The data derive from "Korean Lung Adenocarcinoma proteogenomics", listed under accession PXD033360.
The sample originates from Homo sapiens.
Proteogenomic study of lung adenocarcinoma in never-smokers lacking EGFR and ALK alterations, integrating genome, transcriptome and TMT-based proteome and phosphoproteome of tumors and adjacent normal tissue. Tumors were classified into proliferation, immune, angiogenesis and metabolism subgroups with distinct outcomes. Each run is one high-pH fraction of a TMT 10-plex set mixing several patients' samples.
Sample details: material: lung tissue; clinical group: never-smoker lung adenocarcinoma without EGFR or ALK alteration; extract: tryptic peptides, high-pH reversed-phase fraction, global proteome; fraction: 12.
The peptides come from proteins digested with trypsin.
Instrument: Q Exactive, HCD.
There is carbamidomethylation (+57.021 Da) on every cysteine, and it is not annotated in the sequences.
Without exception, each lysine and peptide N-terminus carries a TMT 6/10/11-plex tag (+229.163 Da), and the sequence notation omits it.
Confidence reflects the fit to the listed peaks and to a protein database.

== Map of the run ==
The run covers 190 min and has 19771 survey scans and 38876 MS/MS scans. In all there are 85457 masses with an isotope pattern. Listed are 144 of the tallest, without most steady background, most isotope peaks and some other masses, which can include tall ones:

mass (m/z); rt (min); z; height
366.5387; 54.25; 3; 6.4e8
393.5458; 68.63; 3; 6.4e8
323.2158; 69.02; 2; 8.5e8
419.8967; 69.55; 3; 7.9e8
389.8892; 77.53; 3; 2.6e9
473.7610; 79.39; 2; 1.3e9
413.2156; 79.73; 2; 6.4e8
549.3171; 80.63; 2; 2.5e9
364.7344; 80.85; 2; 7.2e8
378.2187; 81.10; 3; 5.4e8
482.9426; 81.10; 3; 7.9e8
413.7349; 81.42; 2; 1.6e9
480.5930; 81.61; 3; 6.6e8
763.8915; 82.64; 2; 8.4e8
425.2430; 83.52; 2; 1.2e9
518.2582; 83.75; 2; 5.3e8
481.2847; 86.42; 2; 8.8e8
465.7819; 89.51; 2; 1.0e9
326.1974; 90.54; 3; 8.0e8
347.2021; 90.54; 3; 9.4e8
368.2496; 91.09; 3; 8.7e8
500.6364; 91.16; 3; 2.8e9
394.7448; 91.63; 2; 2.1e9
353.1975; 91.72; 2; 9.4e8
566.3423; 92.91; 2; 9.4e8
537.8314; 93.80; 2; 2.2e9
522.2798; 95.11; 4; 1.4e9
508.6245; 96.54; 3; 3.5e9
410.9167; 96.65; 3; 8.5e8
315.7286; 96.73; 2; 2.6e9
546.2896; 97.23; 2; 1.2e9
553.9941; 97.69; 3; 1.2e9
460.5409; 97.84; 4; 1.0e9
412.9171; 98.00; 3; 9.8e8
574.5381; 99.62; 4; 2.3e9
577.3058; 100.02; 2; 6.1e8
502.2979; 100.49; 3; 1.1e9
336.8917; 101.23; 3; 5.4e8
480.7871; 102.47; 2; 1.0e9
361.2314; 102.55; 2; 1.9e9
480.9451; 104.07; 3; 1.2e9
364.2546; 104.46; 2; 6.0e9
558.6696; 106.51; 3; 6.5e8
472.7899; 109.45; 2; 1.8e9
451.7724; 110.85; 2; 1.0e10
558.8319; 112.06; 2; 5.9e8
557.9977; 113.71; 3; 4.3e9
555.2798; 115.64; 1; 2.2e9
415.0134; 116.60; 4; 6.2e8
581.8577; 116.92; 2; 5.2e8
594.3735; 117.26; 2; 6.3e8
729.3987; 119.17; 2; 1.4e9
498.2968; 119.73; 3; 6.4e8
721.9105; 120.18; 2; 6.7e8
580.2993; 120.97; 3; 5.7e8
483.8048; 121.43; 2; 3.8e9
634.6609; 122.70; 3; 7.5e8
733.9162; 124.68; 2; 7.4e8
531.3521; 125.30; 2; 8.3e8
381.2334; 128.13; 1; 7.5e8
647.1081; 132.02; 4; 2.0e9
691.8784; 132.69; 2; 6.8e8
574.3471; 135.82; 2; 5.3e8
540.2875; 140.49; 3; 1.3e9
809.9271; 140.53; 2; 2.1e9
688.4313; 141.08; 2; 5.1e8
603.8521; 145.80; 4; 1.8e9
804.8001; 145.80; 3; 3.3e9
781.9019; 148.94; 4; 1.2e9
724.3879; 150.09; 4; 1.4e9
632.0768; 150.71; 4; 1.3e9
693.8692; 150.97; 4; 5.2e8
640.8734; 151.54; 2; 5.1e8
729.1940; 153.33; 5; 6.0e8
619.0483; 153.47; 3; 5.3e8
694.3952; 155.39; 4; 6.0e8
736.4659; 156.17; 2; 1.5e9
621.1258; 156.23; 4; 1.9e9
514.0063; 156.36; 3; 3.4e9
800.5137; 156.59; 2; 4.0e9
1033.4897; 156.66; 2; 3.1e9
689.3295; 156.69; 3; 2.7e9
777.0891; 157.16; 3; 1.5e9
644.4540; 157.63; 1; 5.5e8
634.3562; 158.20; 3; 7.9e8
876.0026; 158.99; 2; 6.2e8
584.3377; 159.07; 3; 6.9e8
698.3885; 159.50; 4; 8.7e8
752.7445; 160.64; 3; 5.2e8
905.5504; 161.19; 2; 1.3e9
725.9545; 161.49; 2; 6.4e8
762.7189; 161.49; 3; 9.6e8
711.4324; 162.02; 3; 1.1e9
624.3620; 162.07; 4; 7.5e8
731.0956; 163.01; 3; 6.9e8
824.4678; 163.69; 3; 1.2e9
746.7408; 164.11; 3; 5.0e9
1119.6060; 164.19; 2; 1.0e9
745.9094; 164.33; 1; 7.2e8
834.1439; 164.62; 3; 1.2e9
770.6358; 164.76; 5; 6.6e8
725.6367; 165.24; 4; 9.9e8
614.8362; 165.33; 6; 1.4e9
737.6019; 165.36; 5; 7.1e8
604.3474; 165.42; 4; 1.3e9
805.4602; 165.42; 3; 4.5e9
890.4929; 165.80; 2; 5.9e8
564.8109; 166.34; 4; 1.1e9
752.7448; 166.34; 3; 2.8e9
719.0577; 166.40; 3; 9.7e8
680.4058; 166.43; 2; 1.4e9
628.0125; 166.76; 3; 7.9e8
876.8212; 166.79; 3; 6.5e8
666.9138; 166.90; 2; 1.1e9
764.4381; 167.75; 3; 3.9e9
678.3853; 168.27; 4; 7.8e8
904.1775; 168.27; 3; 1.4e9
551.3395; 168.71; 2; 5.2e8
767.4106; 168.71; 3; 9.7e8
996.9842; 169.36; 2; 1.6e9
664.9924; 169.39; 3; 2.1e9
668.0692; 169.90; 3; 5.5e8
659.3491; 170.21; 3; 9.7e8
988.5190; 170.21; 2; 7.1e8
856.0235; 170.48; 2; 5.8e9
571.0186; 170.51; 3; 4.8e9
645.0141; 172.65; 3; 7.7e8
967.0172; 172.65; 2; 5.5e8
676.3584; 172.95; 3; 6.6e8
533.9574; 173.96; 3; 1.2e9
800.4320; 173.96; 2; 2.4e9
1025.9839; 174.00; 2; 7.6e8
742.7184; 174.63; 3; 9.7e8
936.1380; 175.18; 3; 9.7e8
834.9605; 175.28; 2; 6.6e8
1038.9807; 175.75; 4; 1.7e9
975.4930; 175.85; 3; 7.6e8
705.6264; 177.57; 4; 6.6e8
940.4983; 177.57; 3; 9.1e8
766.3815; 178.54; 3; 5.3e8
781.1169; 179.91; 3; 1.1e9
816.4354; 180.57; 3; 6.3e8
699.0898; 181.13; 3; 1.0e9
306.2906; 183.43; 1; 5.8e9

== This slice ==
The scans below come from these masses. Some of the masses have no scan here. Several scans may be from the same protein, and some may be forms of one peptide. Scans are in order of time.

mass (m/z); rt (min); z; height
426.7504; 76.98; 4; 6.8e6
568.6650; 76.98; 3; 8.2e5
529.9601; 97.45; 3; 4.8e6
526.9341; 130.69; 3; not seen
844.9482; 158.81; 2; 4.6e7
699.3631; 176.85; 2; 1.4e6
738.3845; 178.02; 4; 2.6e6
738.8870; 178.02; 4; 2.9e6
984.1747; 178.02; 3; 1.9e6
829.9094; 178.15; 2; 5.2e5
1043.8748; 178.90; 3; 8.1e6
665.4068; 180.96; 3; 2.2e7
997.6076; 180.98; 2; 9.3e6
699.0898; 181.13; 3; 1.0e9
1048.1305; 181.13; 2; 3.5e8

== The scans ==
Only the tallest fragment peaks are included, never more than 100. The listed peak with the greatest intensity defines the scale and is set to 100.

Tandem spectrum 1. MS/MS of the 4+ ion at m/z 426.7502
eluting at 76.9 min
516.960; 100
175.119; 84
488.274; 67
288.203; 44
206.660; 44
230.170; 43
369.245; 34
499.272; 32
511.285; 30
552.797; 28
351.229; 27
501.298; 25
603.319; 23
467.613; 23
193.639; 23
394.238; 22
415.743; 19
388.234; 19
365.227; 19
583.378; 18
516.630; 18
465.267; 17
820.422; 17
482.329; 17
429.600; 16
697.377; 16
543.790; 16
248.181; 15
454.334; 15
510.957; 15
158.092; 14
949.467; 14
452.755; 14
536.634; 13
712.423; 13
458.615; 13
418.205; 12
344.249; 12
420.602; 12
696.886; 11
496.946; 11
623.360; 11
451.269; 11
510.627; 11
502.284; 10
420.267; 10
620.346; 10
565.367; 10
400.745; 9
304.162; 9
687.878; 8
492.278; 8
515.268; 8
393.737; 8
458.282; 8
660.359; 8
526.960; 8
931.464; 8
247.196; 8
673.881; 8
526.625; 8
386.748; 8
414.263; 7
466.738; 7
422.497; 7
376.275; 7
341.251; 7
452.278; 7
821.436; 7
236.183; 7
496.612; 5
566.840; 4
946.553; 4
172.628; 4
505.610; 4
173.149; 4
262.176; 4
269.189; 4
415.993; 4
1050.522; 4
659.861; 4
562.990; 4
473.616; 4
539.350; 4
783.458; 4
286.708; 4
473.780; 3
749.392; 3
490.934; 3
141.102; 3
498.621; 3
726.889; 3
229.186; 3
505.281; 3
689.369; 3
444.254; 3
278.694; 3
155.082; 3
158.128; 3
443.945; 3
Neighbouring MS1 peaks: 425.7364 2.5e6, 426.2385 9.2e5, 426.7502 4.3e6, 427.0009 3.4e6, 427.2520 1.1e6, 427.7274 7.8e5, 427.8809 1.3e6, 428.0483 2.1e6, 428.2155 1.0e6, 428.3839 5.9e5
Peaks accounted for: 175.12 -> y1 +R, 304.16 -> y2 +E, 418.21 -> y3 +N, 388.23 -> y4++ +K, 452.76 -> y5++ +E, 488.27 -> y6++ +A, 552.80 -> y7++ +E, 603.32 -> y8++ +T, 659.86 -> y9++ +I, 193.64 -> b1++ +R, 365.23 -> b4++ +ITE, 400.75 -> b5++ +A, 465.27 -> b6++ +E, 429.60 -> b7+++ +K, 467.61 -> b8+++ +N, 510.63 -> b9+++ +E, 158.09 -> y1-NH3, 543.79 -> y7-H2O++, 482.33 -> b2-NH3, 583.38 -> b3-NH3, 712.42 -> b4-NH3, 783.46 -> b5-NH3, 422.50 -> prec-NH3++++, 230.17 -> cleaved tag
Potential peptides:
- RITEAEKNER [high, 99%]
Protein: Ezrin (EZR, P15311)

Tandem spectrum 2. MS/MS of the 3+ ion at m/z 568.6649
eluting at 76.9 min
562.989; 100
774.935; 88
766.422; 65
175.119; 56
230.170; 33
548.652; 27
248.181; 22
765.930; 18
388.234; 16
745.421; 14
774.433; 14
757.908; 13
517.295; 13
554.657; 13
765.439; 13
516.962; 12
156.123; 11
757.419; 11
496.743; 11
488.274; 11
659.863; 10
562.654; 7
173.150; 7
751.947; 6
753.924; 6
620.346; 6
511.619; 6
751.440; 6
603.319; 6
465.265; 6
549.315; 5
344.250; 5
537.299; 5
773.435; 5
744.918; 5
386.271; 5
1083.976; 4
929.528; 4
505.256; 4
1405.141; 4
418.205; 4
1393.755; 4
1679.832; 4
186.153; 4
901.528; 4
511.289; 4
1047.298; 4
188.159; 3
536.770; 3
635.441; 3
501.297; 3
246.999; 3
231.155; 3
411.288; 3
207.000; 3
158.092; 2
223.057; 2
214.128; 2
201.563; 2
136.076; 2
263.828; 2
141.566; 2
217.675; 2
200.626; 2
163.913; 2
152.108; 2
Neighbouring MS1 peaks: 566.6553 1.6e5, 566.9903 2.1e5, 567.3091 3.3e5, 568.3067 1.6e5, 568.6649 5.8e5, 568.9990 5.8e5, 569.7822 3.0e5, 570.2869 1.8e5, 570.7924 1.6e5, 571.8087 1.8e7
Same neutral mass as scan 1, in a different charge state and at about the same time. Recurring here: scan 1's b6++, y1, y3, y4++, y6++, y8++ and y9++.
Peaks accounted for: 175.12 -> y1 +R, 418.21 -> y3 +NE, 388.23 -> y4++ +K, 488.27 -> y6++ +AE, 603.32 -> y8++ +TE, 659.86 -> y9++ +I, 386.27 -> b1 +R, 929.53 -> b6, 465.27 -> b6++, 765.44 -> b9++ +KNE, 158.09 -> y1-NH3, 901.53 -> a6, 562.99 -> prec-NH3+++, 230.17 -> cleaved tag
Potential peptides:
- RITEAEKNER [high, 98%]
Protein: Ezrin (EZR, P15311)

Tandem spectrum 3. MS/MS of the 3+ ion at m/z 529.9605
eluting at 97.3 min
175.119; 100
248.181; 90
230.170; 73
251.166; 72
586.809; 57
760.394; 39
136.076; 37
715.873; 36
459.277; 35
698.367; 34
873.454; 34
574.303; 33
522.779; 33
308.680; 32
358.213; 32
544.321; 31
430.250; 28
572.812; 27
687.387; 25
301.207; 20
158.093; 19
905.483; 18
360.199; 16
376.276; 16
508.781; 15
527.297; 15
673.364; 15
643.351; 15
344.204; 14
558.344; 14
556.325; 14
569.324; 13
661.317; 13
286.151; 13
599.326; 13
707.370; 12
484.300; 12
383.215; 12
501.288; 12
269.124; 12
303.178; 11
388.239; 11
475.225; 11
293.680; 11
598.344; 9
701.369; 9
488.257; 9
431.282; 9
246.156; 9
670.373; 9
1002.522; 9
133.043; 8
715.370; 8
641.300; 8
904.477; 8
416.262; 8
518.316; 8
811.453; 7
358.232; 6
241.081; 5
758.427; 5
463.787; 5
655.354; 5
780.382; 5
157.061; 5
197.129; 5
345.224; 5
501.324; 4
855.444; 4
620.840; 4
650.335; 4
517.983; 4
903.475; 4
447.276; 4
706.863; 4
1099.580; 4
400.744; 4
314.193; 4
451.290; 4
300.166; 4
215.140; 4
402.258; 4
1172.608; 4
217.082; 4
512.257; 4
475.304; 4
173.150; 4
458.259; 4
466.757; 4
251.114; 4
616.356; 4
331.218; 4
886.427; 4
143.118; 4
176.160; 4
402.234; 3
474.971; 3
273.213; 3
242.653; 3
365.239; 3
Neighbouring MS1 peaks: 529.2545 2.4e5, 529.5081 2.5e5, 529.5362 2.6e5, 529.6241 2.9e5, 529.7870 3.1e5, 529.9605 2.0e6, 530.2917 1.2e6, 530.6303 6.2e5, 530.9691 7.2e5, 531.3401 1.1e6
Peaks accounted for: 175.12 -> y1 +R, 303.18 -> y2 +Q, 416.26 -> y3 +I, 544.32 -> y4 +Q, 673.36 -> y5 +E, 760.39 -> y6 +S, 1002.52 -> y8 +EL, 301.21 -> b1 +A, 430.25 -> b2 +E, 293.68 -> b3++ +R, 458.26 -> b6++ +ELS, 522.78 -> b7++ +E, 1172.61 -> b8 +Q, 586.81 -> b8++, 643.35 -> b9++ +I, 158.09 -> y1-NH3, 286.15 -> y2-NH3, 527.30 -> y4-NH3, 655.35 -> y5-H2O, 569.32 -> b3-NH3, 698.37 -> b4-NH3, 811.45 -> b5-NH3, 273.21 -> a1, 402.26 -> a2, 230.17 -> cleaved tag
Potential peptides:
- AERELSEQIQR [high, 99%]
Protein: Ezrin (EZR, P15311)

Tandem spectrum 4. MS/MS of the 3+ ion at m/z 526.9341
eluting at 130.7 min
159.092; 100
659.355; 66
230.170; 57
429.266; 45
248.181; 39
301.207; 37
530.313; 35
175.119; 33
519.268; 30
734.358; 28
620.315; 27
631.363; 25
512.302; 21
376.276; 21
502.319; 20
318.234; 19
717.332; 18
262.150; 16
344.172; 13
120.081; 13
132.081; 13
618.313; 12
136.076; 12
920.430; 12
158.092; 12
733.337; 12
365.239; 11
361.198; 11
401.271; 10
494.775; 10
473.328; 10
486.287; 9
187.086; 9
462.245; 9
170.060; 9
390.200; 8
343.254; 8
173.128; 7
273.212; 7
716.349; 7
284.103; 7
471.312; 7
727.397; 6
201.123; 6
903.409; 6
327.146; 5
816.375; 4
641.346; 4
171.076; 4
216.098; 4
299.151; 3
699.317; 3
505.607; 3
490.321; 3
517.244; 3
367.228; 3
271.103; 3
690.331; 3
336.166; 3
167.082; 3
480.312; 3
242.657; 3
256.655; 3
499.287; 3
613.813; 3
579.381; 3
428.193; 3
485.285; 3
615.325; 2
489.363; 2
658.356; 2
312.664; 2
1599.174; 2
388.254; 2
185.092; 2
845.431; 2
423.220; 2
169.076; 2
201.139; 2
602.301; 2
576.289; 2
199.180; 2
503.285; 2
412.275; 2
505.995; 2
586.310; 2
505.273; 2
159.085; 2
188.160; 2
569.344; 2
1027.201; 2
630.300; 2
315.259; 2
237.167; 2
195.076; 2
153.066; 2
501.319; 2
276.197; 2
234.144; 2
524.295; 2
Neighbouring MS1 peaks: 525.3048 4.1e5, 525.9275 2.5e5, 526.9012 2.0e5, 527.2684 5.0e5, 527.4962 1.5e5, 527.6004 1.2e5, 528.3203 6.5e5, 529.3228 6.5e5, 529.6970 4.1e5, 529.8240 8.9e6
Peaks accounted for: 175.12 -> y1 +R, 361.20 -> y2 +W, 462.25 -> y3 +T, 519.27 -> y4 +G, 620.32 -> y5 +T, 734.36 -> y6 +N, 920.43 -> y7 +W, 301.21 -> b1 +A, 429.27 -> b2 +Q, 530.31 -> b3 +T, 659.36 -> b4 +E, 845.43 -> b5 +W, 158.09 -> y1-NH3, 344.17 -> y2-NH3, 602.30 -> y5-H2O, 716.35 -> y6-H2O, 717.33 -> y6-NH3, 903.41 -> y7-NH3, 512.30 -> b3-H2O, 641.35 -> b4-H2O, 273.21 -> a1, 401.27 -> a2, 502.32 -> a3, 631.36 -> a4, 216.10 -> int(NT), 159.09 -> immonium W, 230.17 -> cleaved tag
Potential peptides:
- AQTEWNTGTWR [high, 99%]
Protein: Secretory carrier-associated membrane protein 4 (SCAMP4, Q969E2)

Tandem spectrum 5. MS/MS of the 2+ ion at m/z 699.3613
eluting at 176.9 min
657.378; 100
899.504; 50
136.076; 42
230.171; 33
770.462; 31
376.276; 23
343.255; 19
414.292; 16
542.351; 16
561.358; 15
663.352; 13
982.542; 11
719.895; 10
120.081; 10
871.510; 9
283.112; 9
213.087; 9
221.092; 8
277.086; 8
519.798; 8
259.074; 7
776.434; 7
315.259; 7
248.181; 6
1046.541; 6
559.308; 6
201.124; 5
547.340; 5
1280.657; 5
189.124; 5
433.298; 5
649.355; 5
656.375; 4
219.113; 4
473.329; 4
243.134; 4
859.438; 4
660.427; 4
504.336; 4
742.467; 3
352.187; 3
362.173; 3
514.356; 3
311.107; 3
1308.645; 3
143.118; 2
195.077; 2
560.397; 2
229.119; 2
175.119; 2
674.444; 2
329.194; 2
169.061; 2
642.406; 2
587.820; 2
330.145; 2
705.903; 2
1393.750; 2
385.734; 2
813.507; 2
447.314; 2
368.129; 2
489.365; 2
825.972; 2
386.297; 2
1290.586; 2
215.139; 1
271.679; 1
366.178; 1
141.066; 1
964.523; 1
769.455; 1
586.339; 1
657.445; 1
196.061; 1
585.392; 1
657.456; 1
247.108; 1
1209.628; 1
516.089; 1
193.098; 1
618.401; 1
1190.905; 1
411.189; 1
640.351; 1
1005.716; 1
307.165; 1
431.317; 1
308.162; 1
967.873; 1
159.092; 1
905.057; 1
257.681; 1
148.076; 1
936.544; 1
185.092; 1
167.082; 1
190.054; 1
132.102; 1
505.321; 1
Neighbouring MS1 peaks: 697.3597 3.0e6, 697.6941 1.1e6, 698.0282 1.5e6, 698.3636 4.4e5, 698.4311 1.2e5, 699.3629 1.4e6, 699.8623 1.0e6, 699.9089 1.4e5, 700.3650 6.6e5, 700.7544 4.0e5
Peaks accounted for: 132.10 -> y1 +I, 189.12 -> y2 +G, 352.19 -> y3 +Y, 343.26 -> b1 +I, 414.29 -> b2 +A, 542.35 -> b3 +Q, 657.38 -> b4 +D, 770.46 -> b5 +L, 899.50 -> b6 +E, 1046.54 -> b7 +M[+15.9949], 640.35 -> b4-NH3, 982.54 -> b7-CH4SO, 315.26 -> a1, 386.30 -> a2, 514.36 -> a3, 742.47 -> a5, 871.51 -> a6, 193.10 -> int(YG-CO), 201.12 -> int(DL-CO), 215.14 -> int(LE-CO), 221.09 -> int(YG), 229.12 -> int(DL), 243.13 -> int(LE), 259.07 -> int(EM[+15.9949]-H2O), 277.09 -> int(EM[+15.9949]), 283.11 -> int(M[+15.9949]Y-CO), 311.11 -> int(M[+15.9949]Y), 368.13 -> int(M[+15.9949]YG), 136.08 -> immonium Y, 230.17 -> cleaved tag
Potential peptides:
- IAQDLEM[+15.9949]YGI [high, 99%]
Protein: Ezrin (EZR, P15311)

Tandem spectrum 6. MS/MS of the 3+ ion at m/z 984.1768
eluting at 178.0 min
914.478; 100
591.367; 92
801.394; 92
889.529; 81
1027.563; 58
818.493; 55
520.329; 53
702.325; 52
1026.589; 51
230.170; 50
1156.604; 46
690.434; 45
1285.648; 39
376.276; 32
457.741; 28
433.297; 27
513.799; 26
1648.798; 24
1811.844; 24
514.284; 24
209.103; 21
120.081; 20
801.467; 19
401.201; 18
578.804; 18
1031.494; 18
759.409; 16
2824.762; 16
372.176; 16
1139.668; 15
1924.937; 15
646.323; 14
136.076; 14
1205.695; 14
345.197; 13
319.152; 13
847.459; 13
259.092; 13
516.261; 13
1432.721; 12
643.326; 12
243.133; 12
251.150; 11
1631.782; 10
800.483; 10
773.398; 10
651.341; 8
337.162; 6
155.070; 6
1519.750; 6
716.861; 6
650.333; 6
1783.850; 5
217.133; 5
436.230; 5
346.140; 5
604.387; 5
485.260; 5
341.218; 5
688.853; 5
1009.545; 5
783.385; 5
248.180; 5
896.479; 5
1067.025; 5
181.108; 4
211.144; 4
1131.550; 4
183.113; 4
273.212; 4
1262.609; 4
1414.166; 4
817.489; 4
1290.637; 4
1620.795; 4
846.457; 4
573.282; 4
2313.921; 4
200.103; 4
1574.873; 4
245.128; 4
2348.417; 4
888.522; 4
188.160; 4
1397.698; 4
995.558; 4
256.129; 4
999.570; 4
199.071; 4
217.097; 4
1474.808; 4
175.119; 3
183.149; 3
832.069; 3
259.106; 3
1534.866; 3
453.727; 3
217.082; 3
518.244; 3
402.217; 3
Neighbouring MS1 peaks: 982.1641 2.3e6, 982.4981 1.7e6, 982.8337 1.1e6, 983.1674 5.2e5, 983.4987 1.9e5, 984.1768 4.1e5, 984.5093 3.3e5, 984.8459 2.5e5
Peaks accounted for: 376.28 -> y1 +K, 433.30 -> y2 +G, 520.33 -> y3 +S, 591.37 -> y4 +A, 690.43 -> y5 +V, 818.49 -> y6 +Q, 889.53 -> y7 +A, 1026.59 -> y8 +H, 513.80 -> y8++, 1139.67 -> y9 +I, 345.20 -> b1 +D, 402.22 -> b2 +G, 516.26 -> b3 +N, 573.28 -> b4 +G, 702.33 -> b5 +E, 801.39 -> b6 +V, 914.48 -> b7 +L, 1027.56 -> b8 +L, 1156.60 -> b9 +E, 1285.65 -> b10 +E, 1432.72 -> b11 +F, 1519.75 -> b12 +S, 1648.80 -> b13 +E, 1811.84 -> b14 +Y, 1924.94 -> b15 +I, 1031.49 -> b16++ +H, 1067.03 -> b17++ +A, 800.48 -> y6-H2O, 801.47 -> y6-NH3, 783.39 -> b6-H2O, 1009.55 -> b8-H2O, 773.40 -> a6, 999.57 -> a8, 1620.80 -> a13, 1783.85 -> a14, 181.11 -> int(HA-CO), 199.07 -> int(SE-H2O), 200.10 -> int(AQ), 209.10 -> int(HA), 217.08 -> int(SE), 243.13 -> int(LE), 251.15 -> int(IH), 259.09 -> int(EE), 337.16 -> int(HAQ), 372.18 -> int(LEE), 436.23 -> int(HAQV), 485.26 -> int(LLEE), 120.08 -> immonium F, 136.08 -> immonium Y, 230.17 -> cleaved tag
Potential peptides:
- DGNGEVLLEEFSEYIHAQVASGK [high, 99%]
Protein: Peptidyl-prolyl cis-trans isomerase FKBP9 (FKBP9, O95302) (or a close relative)

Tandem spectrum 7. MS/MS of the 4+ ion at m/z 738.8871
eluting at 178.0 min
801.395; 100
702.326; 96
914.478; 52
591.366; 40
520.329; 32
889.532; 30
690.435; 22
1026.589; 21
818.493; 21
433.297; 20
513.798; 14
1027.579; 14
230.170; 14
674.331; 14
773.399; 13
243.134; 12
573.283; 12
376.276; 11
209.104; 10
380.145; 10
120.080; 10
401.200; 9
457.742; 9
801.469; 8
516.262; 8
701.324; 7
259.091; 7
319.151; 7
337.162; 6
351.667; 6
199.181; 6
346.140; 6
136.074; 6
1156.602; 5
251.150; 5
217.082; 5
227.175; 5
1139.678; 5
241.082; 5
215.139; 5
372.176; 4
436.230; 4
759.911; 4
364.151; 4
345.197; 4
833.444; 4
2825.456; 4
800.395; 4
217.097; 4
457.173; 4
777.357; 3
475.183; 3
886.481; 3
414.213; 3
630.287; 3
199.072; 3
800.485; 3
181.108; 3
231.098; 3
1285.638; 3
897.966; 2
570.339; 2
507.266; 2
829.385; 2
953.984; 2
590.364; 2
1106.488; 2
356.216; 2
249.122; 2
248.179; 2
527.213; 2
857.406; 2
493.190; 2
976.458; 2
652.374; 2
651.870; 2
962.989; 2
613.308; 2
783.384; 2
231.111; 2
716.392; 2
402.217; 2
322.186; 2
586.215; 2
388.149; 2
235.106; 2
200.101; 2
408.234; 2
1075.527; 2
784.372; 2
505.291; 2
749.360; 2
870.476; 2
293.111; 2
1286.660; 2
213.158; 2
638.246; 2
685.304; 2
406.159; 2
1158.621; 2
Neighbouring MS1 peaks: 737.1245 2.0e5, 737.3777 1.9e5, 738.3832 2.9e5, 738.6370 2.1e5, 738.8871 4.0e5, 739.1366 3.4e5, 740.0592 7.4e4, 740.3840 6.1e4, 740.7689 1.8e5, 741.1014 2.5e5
Peaks accounted for: 376.28 -> y1 +K, 433.30 -> y2 +G, 520.33 -> y3 +S, 591.37 -> y4 +A, 690.44 -> y5 +V, 818.49 -> y6 +Q, 889.53 -> y7 +A, 1026.59 -> y8 +H, 513.80 -> y8++, 1139.68 -> y9 +I, 570.34 -> y9++, 651.87 -> y10++ +Y, 716.39 -> y11++ +E, 759.91 -> y12++ +S, 833.44 -> y13++ +F, 897.97 -> y14++ +E, 345.20 -> b1 +D, 402.22 -> b2 +G, 516.26 -> b3 +N, 573.28 -> b4 +G, 702.33 -> b5 +E, 801.40 -> b6 +V, 914.48 -> b7 +L, 1156.60 -> b9 +LE, 1285.64 -> b10 +E, 800.49 -> y6-H2O, 801.47 -> y6-NH3, 685.30 -> b5-NH3, 783.38 -> b6-H2O, 784.37 -> b6-NH3, 674.33 -> a5, 773.40 -> a6, 886.48 -> a7, 181.11 -> int(HA-CO), 199.07 -> int(SE-H2O), 199.18 -> int(LL-CO), 200.10 -> int(AQ), 209.10 -> int(HA), 213.16 -> int(VL), 215.14 -> int(LE-CO), 217.08 -> int(SE), 217.10 -> int(FS-H2O), 227.18 -> int(LL), 231.10 -> int(EE-CO), 235.11 -> int(FS), 241.08 -> int(EE-H2O), 243.13 -> int(LE), 251.15 -> int(IH), 259.09 -> int(EE), 293.11 -> int(EY), 322.19 -> int(IHA), 337.16 -> int(HAQ), 346.14 -> int(EFS-H2O), 356.22 -> int(LLE), 364.15 -> int(EFS), 372.18 -> int(LEE), 380.15 -> int(SEY), 388.15 -> int(EEF-H2O), 406.16 -> int(EEF), 414.21 -> int(YIH), 436.23 -> int(HAQV), 493.19 -> int(EEFS), 527.21 -> int(FSEY), 120.08 -> immonium F, 136.07 -> immonium Y, 230.17 -> cleaved tag, 652.37 -> y10++ 13C
Potential peptides:
- DGNGEVLLEEFSEYIHAQVASGK picked at isotope +2 [high, 99%]
Protein: Peptidyl-prolyl cis-trans isomerase FKBP9 (FKBP9, O95302) (or a close relative)

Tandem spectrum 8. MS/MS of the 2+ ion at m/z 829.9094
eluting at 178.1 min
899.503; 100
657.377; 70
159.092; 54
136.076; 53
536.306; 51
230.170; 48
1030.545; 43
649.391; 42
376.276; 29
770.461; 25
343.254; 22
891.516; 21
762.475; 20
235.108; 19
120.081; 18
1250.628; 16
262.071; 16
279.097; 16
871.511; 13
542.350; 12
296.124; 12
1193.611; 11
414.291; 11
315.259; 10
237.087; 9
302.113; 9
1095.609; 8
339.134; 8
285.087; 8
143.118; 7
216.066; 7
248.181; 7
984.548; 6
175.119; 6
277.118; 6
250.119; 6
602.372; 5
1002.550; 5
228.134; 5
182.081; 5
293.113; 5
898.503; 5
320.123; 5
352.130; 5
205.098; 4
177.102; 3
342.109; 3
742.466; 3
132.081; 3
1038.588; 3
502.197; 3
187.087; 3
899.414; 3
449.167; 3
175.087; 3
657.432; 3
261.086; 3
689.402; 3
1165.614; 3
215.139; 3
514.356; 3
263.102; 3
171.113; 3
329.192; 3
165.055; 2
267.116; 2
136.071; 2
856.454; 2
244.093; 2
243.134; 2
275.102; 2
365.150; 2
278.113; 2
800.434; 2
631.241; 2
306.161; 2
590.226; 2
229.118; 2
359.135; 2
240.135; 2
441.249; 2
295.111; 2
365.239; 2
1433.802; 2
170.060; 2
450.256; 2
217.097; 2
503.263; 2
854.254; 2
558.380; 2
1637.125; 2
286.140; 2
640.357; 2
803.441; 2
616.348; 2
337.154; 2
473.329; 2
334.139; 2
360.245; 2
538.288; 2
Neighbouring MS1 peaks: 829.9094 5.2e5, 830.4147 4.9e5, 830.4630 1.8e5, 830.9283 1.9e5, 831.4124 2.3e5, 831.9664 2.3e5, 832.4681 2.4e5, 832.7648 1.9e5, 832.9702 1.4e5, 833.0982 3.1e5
Compared with scan 5, the neutral mass is about 261.10 Da heavier. Recurring here: scan 5's b1, b2, b3, b4, b5 and b6.
Peaks accounted for: 182.08 -> y1 +Y, 296.12 -> y2 +N, 343.25 -> b1 +I, 414.29 -> b2 +A, 542.35 -> b3 +Q, 657.38 -> b4 +D, 770.46 -> b5 +L, 899.50 -> b6 +E, 1030.55 -> b7 +M, 1193.61 -> b8 +Y, 1250.63 -> b9 +G, 278.11 -> y2-H2O, 279.10 -> y2-NH3, 315.26 -> a1, 514.36 -> a3, 742.47 -> a5, 871.51 -> a6, 1002.55 -> a7, 1165.61 -> a8, 143.12 -> int(GI-CO), 171.11 -> int(GI), 215.14 -> int(LE-CO), 228.13 -> int(IN), 229.12 -> int(DL), 243.13 -> int(LE), 244.09 -> int(QD), 267.12 -> int(MY-CO), 295.11 -> int(MY), 352.13 -> int(MYG), 136.08 -> immonium Y, 230.17 -> cleaved tag
Potential peptides:
- IAQDLEMYGINY [fairly high, 90%]
Protein: Ezrin (EZR, P15311)

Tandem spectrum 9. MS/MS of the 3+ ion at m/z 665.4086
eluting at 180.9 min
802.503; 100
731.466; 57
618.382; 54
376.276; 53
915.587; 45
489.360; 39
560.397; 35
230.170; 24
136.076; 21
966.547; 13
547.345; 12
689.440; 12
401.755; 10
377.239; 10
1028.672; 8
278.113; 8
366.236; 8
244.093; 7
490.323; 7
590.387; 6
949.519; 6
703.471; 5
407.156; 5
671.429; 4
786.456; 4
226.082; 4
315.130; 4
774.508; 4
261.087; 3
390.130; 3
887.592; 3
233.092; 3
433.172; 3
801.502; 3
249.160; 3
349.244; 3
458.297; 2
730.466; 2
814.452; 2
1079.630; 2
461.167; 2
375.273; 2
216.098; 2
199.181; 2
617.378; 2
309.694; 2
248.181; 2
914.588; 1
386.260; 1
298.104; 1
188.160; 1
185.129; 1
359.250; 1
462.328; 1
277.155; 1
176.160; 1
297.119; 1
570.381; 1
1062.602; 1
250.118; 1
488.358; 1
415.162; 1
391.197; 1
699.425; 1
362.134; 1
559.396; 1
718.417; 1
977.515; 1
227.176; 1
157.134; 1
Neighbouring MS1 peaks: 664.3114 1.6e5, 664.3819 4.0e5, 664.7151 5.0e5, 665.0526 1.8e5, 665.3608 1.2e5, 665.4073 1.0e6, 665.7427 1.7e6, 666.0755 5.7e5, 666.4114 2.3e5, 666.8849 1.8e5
Peaks accounted for: 376.28 -> y1 +K, 489.36 -> y2 +L, 560.40 -> y3 +A, 689.44 -> y4 +E, 966.55 -> y6 +YN, 1079.63 -> y7 +I, 377.24 -> b1 +F, 490.32 -> b2 +L, 547.35 -> b3 +G, 618.38 -> b4 +A, 731.47 -> b5 +L, 802.50 -> b6 +A, 915.59 -> b7 +L, 1028.67 -> b8 +I, 359.25 -> y1-NH3, 671.43 -> y4-H2O, 786.46 -> y5-NH3, 949.52 -> y6-NH3, 1062.60 -> y7-NH3, 349.24 -> a1, 462.33 -> a2, 590.39 -> a4, 703.47 -> a5, 774.51 -> a6, 887.59 -> a7, 157.13 -> int(AL-CO), 185.13 -> int(AL), 199.18 -> int(LI-CO), 216.10 -> int(NE-CO), 226.08 -> int(NE-H2O), 227.18 -> int(LI), 244.09 -> int(NE), 249.16 -> int(IY-CO), 250.12 -> int(YN-CO), 277.16 -> int(IY), 278.11 -> int(YN), 297.12 -> int(NEA-H2O), 315.13 -> int(NEA), 391.20 -> int(IYN), 407.16 -> int(YNE), 136.08 -> immonium Y, 230.17 -> cleaved tag
Potential peptides:
- FLGALALIYNEALK [high, 99%]
Protein: Protein S100-A6 (S100A6, P06703)

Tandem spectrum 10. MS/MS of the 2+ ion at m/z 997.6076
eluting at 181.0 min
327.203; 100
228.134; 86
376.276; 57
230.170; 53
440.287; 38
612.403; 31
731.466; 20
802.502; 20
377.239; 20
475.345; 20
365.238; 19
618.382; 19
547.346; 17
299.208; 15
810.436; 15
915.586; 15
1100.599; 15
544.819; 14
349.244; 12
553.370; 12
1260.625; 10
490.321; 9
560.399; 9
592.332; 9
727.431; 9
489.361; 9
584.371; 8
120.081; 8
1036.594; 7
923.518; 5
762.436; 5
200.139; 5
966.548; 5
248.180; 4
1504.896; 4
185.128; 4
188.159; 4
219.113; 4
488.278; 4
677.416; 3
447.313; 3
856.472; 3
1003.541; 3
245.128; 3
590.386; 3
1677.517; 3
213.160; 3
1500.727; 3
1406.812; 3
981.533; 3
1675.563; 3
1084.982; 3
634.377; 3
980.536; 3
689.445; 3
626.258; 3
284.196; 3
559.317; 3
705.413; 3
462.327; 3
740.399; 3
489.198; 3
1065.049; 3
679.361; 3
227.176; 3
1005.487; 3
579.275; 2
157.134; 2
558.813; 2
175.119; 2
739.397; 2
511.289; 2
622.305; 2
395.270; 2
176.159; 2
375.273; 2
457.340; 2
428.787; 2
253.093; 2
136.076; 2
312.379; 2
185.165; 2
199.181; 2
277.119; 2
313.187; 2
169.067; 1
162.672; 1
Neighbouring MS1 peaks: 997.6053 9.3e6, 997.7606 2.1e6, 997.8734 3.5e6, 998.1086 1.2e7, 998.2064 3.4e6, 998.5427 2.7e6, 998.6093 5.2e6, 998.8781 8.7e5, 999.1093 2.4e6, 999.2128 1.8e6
Same neutral mass as scan 9, in a different charge state and at about the same time. Shared peaks include that scan's b5, b6, b7, y1, y2, y3, y4 and y6.
Peaks accounted for: 376.28 -> y1 +K, 489.36 -> y2 +L, 560.40 -> y3 +A, 689.45 -> y4 +E, 966.55 -> y6 +YN, 1504.90 -> y12, 377.24 -> b1 +F, 490.32 -> b2 +L, 547.35 -> b3 +G, 618.38 -> b4 +A, 731.47 -> b5 +L, 802.50 -> b6 +A, 915.59 -> b7 +L, 349.24 -> a1, 462.33 -> a2, 590.39 -> a4, 313.19 -> int(GALA), 120.08 -> immonium F, 136.08 -> immonium Y, 230.17 -> cleaved tag
Potential peptides:
- FLGALALIYNEALK [high, 99%]
Protein: Protein S100-A6 (S100A6, P06703)

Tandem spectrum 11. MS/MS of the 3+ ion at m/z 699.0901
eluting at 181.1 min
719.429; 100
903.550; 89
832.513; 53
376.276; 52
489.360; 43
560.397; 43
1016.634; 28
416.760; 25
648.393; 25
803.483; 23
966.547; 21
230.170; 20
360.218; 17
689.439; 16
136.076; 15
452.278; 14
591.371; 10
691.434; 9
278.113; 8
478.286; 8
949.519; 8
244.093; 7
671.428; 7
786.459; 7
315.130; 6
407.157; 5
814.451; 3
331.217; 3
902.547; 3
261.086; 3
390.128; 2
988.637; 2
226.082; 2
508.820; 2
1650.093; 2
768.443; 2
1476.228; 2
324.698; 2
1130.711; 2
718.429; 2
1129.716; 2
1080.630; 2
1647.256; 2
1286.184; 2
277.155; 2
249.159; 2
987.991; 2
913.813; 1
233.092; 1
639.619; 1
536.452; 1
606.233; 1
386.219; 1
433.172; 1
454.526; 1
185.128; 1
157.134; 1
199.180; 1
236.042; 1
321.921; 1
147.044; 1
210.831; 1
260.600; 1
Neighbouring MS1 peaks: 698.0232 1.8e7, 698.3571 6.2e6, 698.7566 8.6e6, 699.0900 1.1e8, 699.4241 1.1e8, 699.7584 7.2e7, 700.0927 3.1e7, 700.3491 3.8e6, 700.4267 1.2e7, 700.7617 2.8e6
Against scan 9, the neutral mass is about 101.04 Da heavier. Recurring here: that scan's y1, y2, y3, y4 and y6. Moved by the same mass: scan 9's b1 to 478.29 (b2 here), b2 to 591.37 (b3 here), b3 to 648.39 (b4 here), b4 to 719.43 (b5 here), b5 to 832.51 (b6 here).
Peaks accounted for: 376.28 -> y1 +K, 489.36 -> y2 +L, 560.40 -> y3 +A, 689.44 -> y4 +E, 803.48 -> y5 +N, 966.55 -> y6 +Y, 331.22 -> b1 +T, 478.29 -> b2 +F, 591.37 -> b3 +L, 648.39 -> b4 +G, 719.43 -> b5 +A, 832.51 -> b6 +L, 903.55 -> b7 +A, 1016.63 -> b8 +L, 1129.72 -> b9 +I, 671.43 -> y4-H2O, 786.46 -> y5-NH3, 949.52 -> y6-NH3, 691.43 -> a5, 988.64 -> a8, 157.13 -> int(AL-CO), 185.13 -> int(AL), 226.08 -> int(NE-H2O), 244.09 -> int(NE), 249.16 -> int(IY-CO), 277.16 -> int(IY), 278.11 -> int(YN), 315.13 -> int(NEA), 407.16 -> int(YNE), 136.08 -> immonium Y, 230.17 -> cleaved tag, 1130.71 -> b9 13C
Potential peptides:
- TFLGALALIYNEALK [high, 99%]
Protein: Protein S100-A6 (S100A6, P06703)

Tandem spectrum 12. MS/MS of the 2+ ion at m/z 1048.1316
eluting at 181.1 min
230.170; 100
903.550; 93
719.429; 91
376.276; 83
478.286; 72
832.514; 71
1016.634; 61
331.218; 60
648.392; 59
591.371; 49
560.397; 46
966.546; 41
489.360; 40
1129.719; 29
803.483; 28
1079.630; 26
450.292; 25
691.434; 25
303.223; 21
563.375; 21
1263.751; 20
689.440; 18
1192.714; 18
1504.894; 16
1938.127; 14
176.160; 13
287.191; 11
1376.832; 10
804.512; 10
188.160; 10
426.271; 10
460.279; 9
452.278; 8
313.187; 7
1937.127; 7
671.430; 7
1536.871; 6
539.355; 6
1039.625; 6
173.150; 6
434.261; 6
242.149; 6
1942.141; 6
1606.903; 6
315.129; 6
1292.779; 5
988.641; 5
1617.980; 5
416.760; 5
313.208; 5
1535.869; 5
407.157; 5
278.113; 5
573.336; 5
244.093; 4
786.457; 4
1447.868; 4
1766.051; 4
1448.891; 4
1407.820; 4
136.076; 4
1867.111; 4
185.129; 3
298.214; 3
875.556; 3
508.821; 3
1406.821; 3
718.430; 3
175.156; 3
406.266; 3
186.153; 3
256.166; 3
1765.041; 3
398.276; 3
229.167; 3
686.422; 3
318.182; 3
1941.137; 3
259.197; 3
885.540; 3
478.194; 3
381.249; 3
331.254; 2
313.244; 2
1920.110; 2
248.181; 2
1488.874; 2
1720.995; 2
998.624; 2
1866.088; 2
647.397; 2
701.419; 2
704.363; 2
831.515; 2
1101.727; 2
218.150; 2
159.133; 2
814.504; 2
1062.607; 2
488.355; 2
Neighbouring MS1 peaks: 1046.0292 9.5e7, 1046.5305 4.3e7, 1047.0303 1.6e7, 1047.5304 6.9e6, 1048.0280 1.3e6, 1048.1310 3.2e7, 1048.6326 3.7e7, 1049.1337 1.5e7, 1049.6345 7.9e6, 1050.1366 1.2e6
The same neutral mass as scan 11, in a different charge state and at about the same time. Recurring here: scan 11's b8, b9, y1, y2, y3, y4, y5 and y6.
Peaks accounted for: 376.28 -> y1 +K, 489.36 -> y2 +L, 560.40 -> y3 +A, 689.44 -> y4 +E, 803.48 -> y5 +N, 966.55 -> y6 +Y, 1079.63 -> y7 +I, 1192.71 -> y8 +L, 1263.75 -> y9 +A, 1376.83 -> y10 +L, 1447.87 -> y11 +A, 1504.89 -> y12 +G, 1617.98 -> y13 +L, 1765.04 -> y14 +F, 331.22 -> b1 +T, 478.29 -> b2 +F, 591.37 -> b3 +L, 648.39 -> b4 +G, 719.43 -> b5 +A, 832.51 -> b6 +L, 903.55 -> b7 +A, 1016.63 -> b8 +L, 1129.72 -> b9 +I, 1292.78 -> b10 +Y, 1406.82 -> b11 +N, 1535.87 -> b12 +E, 1606.90 -> b13 +A, 671.43 -> y4-H2O, 786.46 -> y5-NH3, 1062.61 -> y7-NH3, 460.28 -> b2-H2O, 701.42 -> b5-H2O, 814.50 -> b6-H2O, 885.54 -> b7-H2O, 998.62 -> b8-H2O, 303.22 -> a1, 450.29 -> a2, 563.38 -> a3, 691.43 -> a5, 875.56 -> a7, 988.64 -> a8, 1101.73 -> a9, 1039.63 -> prec-NH3++, 185.13 -> int(AL), 242.15 -> int(LGA), 244.09 -> int(NE), 256.17 -> int(ALA), 278.11 -> int(YN), 298.21 -> int(LAL), 313.19 -> int(GALA), 315.13 -> int(NEA), 318.18 -> int(FLG), 407.16 -> int(YNE), 478.19 -> int(YNEA), 136.08 -> immonium Y, 230.17 -> cleaved tag, 1407.82 -> b11 13C, 1536.87 -> b12 13C, 1766.05 -> y14 13C
Potential peptides:
- TFLGALALIYNEALK [high, 99%]
Protein: Protein S100-A6 (S100A6, P06703)

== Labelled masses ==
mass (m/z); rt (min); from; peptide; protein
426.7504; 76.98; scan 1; RITEAEKNER; EZR
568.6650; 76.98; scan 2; RITEAEKNER; EZR
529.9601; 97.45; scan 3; AERELSEQIQR; EZR
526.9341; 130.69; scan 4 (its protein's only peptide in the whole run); AQTEWNTGTWR; SCAMP4 (rests on one peptide)
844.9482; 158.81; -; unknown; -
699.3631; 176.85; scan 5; IAQDLEM[+15.9949]YGI; EZR
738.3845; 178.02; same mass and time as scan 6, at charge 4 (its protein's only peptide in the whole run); DGNGEVLLEEFSEYIHAQVASGK; FKBP9 (or a close relative) (rests on one peptide)
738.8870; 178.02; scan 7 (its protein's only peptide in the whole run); DGNGEVLLEEFSEYIHAQVASGK picked at isotope +2; FKBP9 (or a close relative) (rests on one peptide)
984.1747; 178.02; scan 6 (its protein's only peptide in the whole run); DGNGEVLLEEFSEYIHAQVASGK; FKBP9 (or a close relative) (rests on one peptide)
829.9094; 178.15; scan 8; IAQDLEMYGINY; EZR
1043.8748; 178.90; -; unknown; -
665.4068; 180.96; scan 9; FLGALALIYNEALK; S100A6
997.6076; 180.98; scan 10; FLGALALIYNEALK; S100A6
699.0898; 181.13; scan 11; TFLGALALIYNEALK; S100A6
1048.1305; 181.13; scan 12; TFLGALALIYNEALK; S100A6

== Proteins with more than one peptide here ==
- Scans 1, 2, 3, 5 and 8: 4 peptides of Ezrin (EZR, P15311). These scans cover residues 194-205, 361-371 and 517-526 of its 586 residues.
- Scans 9, 10, 11 and 12: 2 peptides of Protein S100-A6 (S100A6, P06703). These scans cover residues 75-89 of its 90 residues.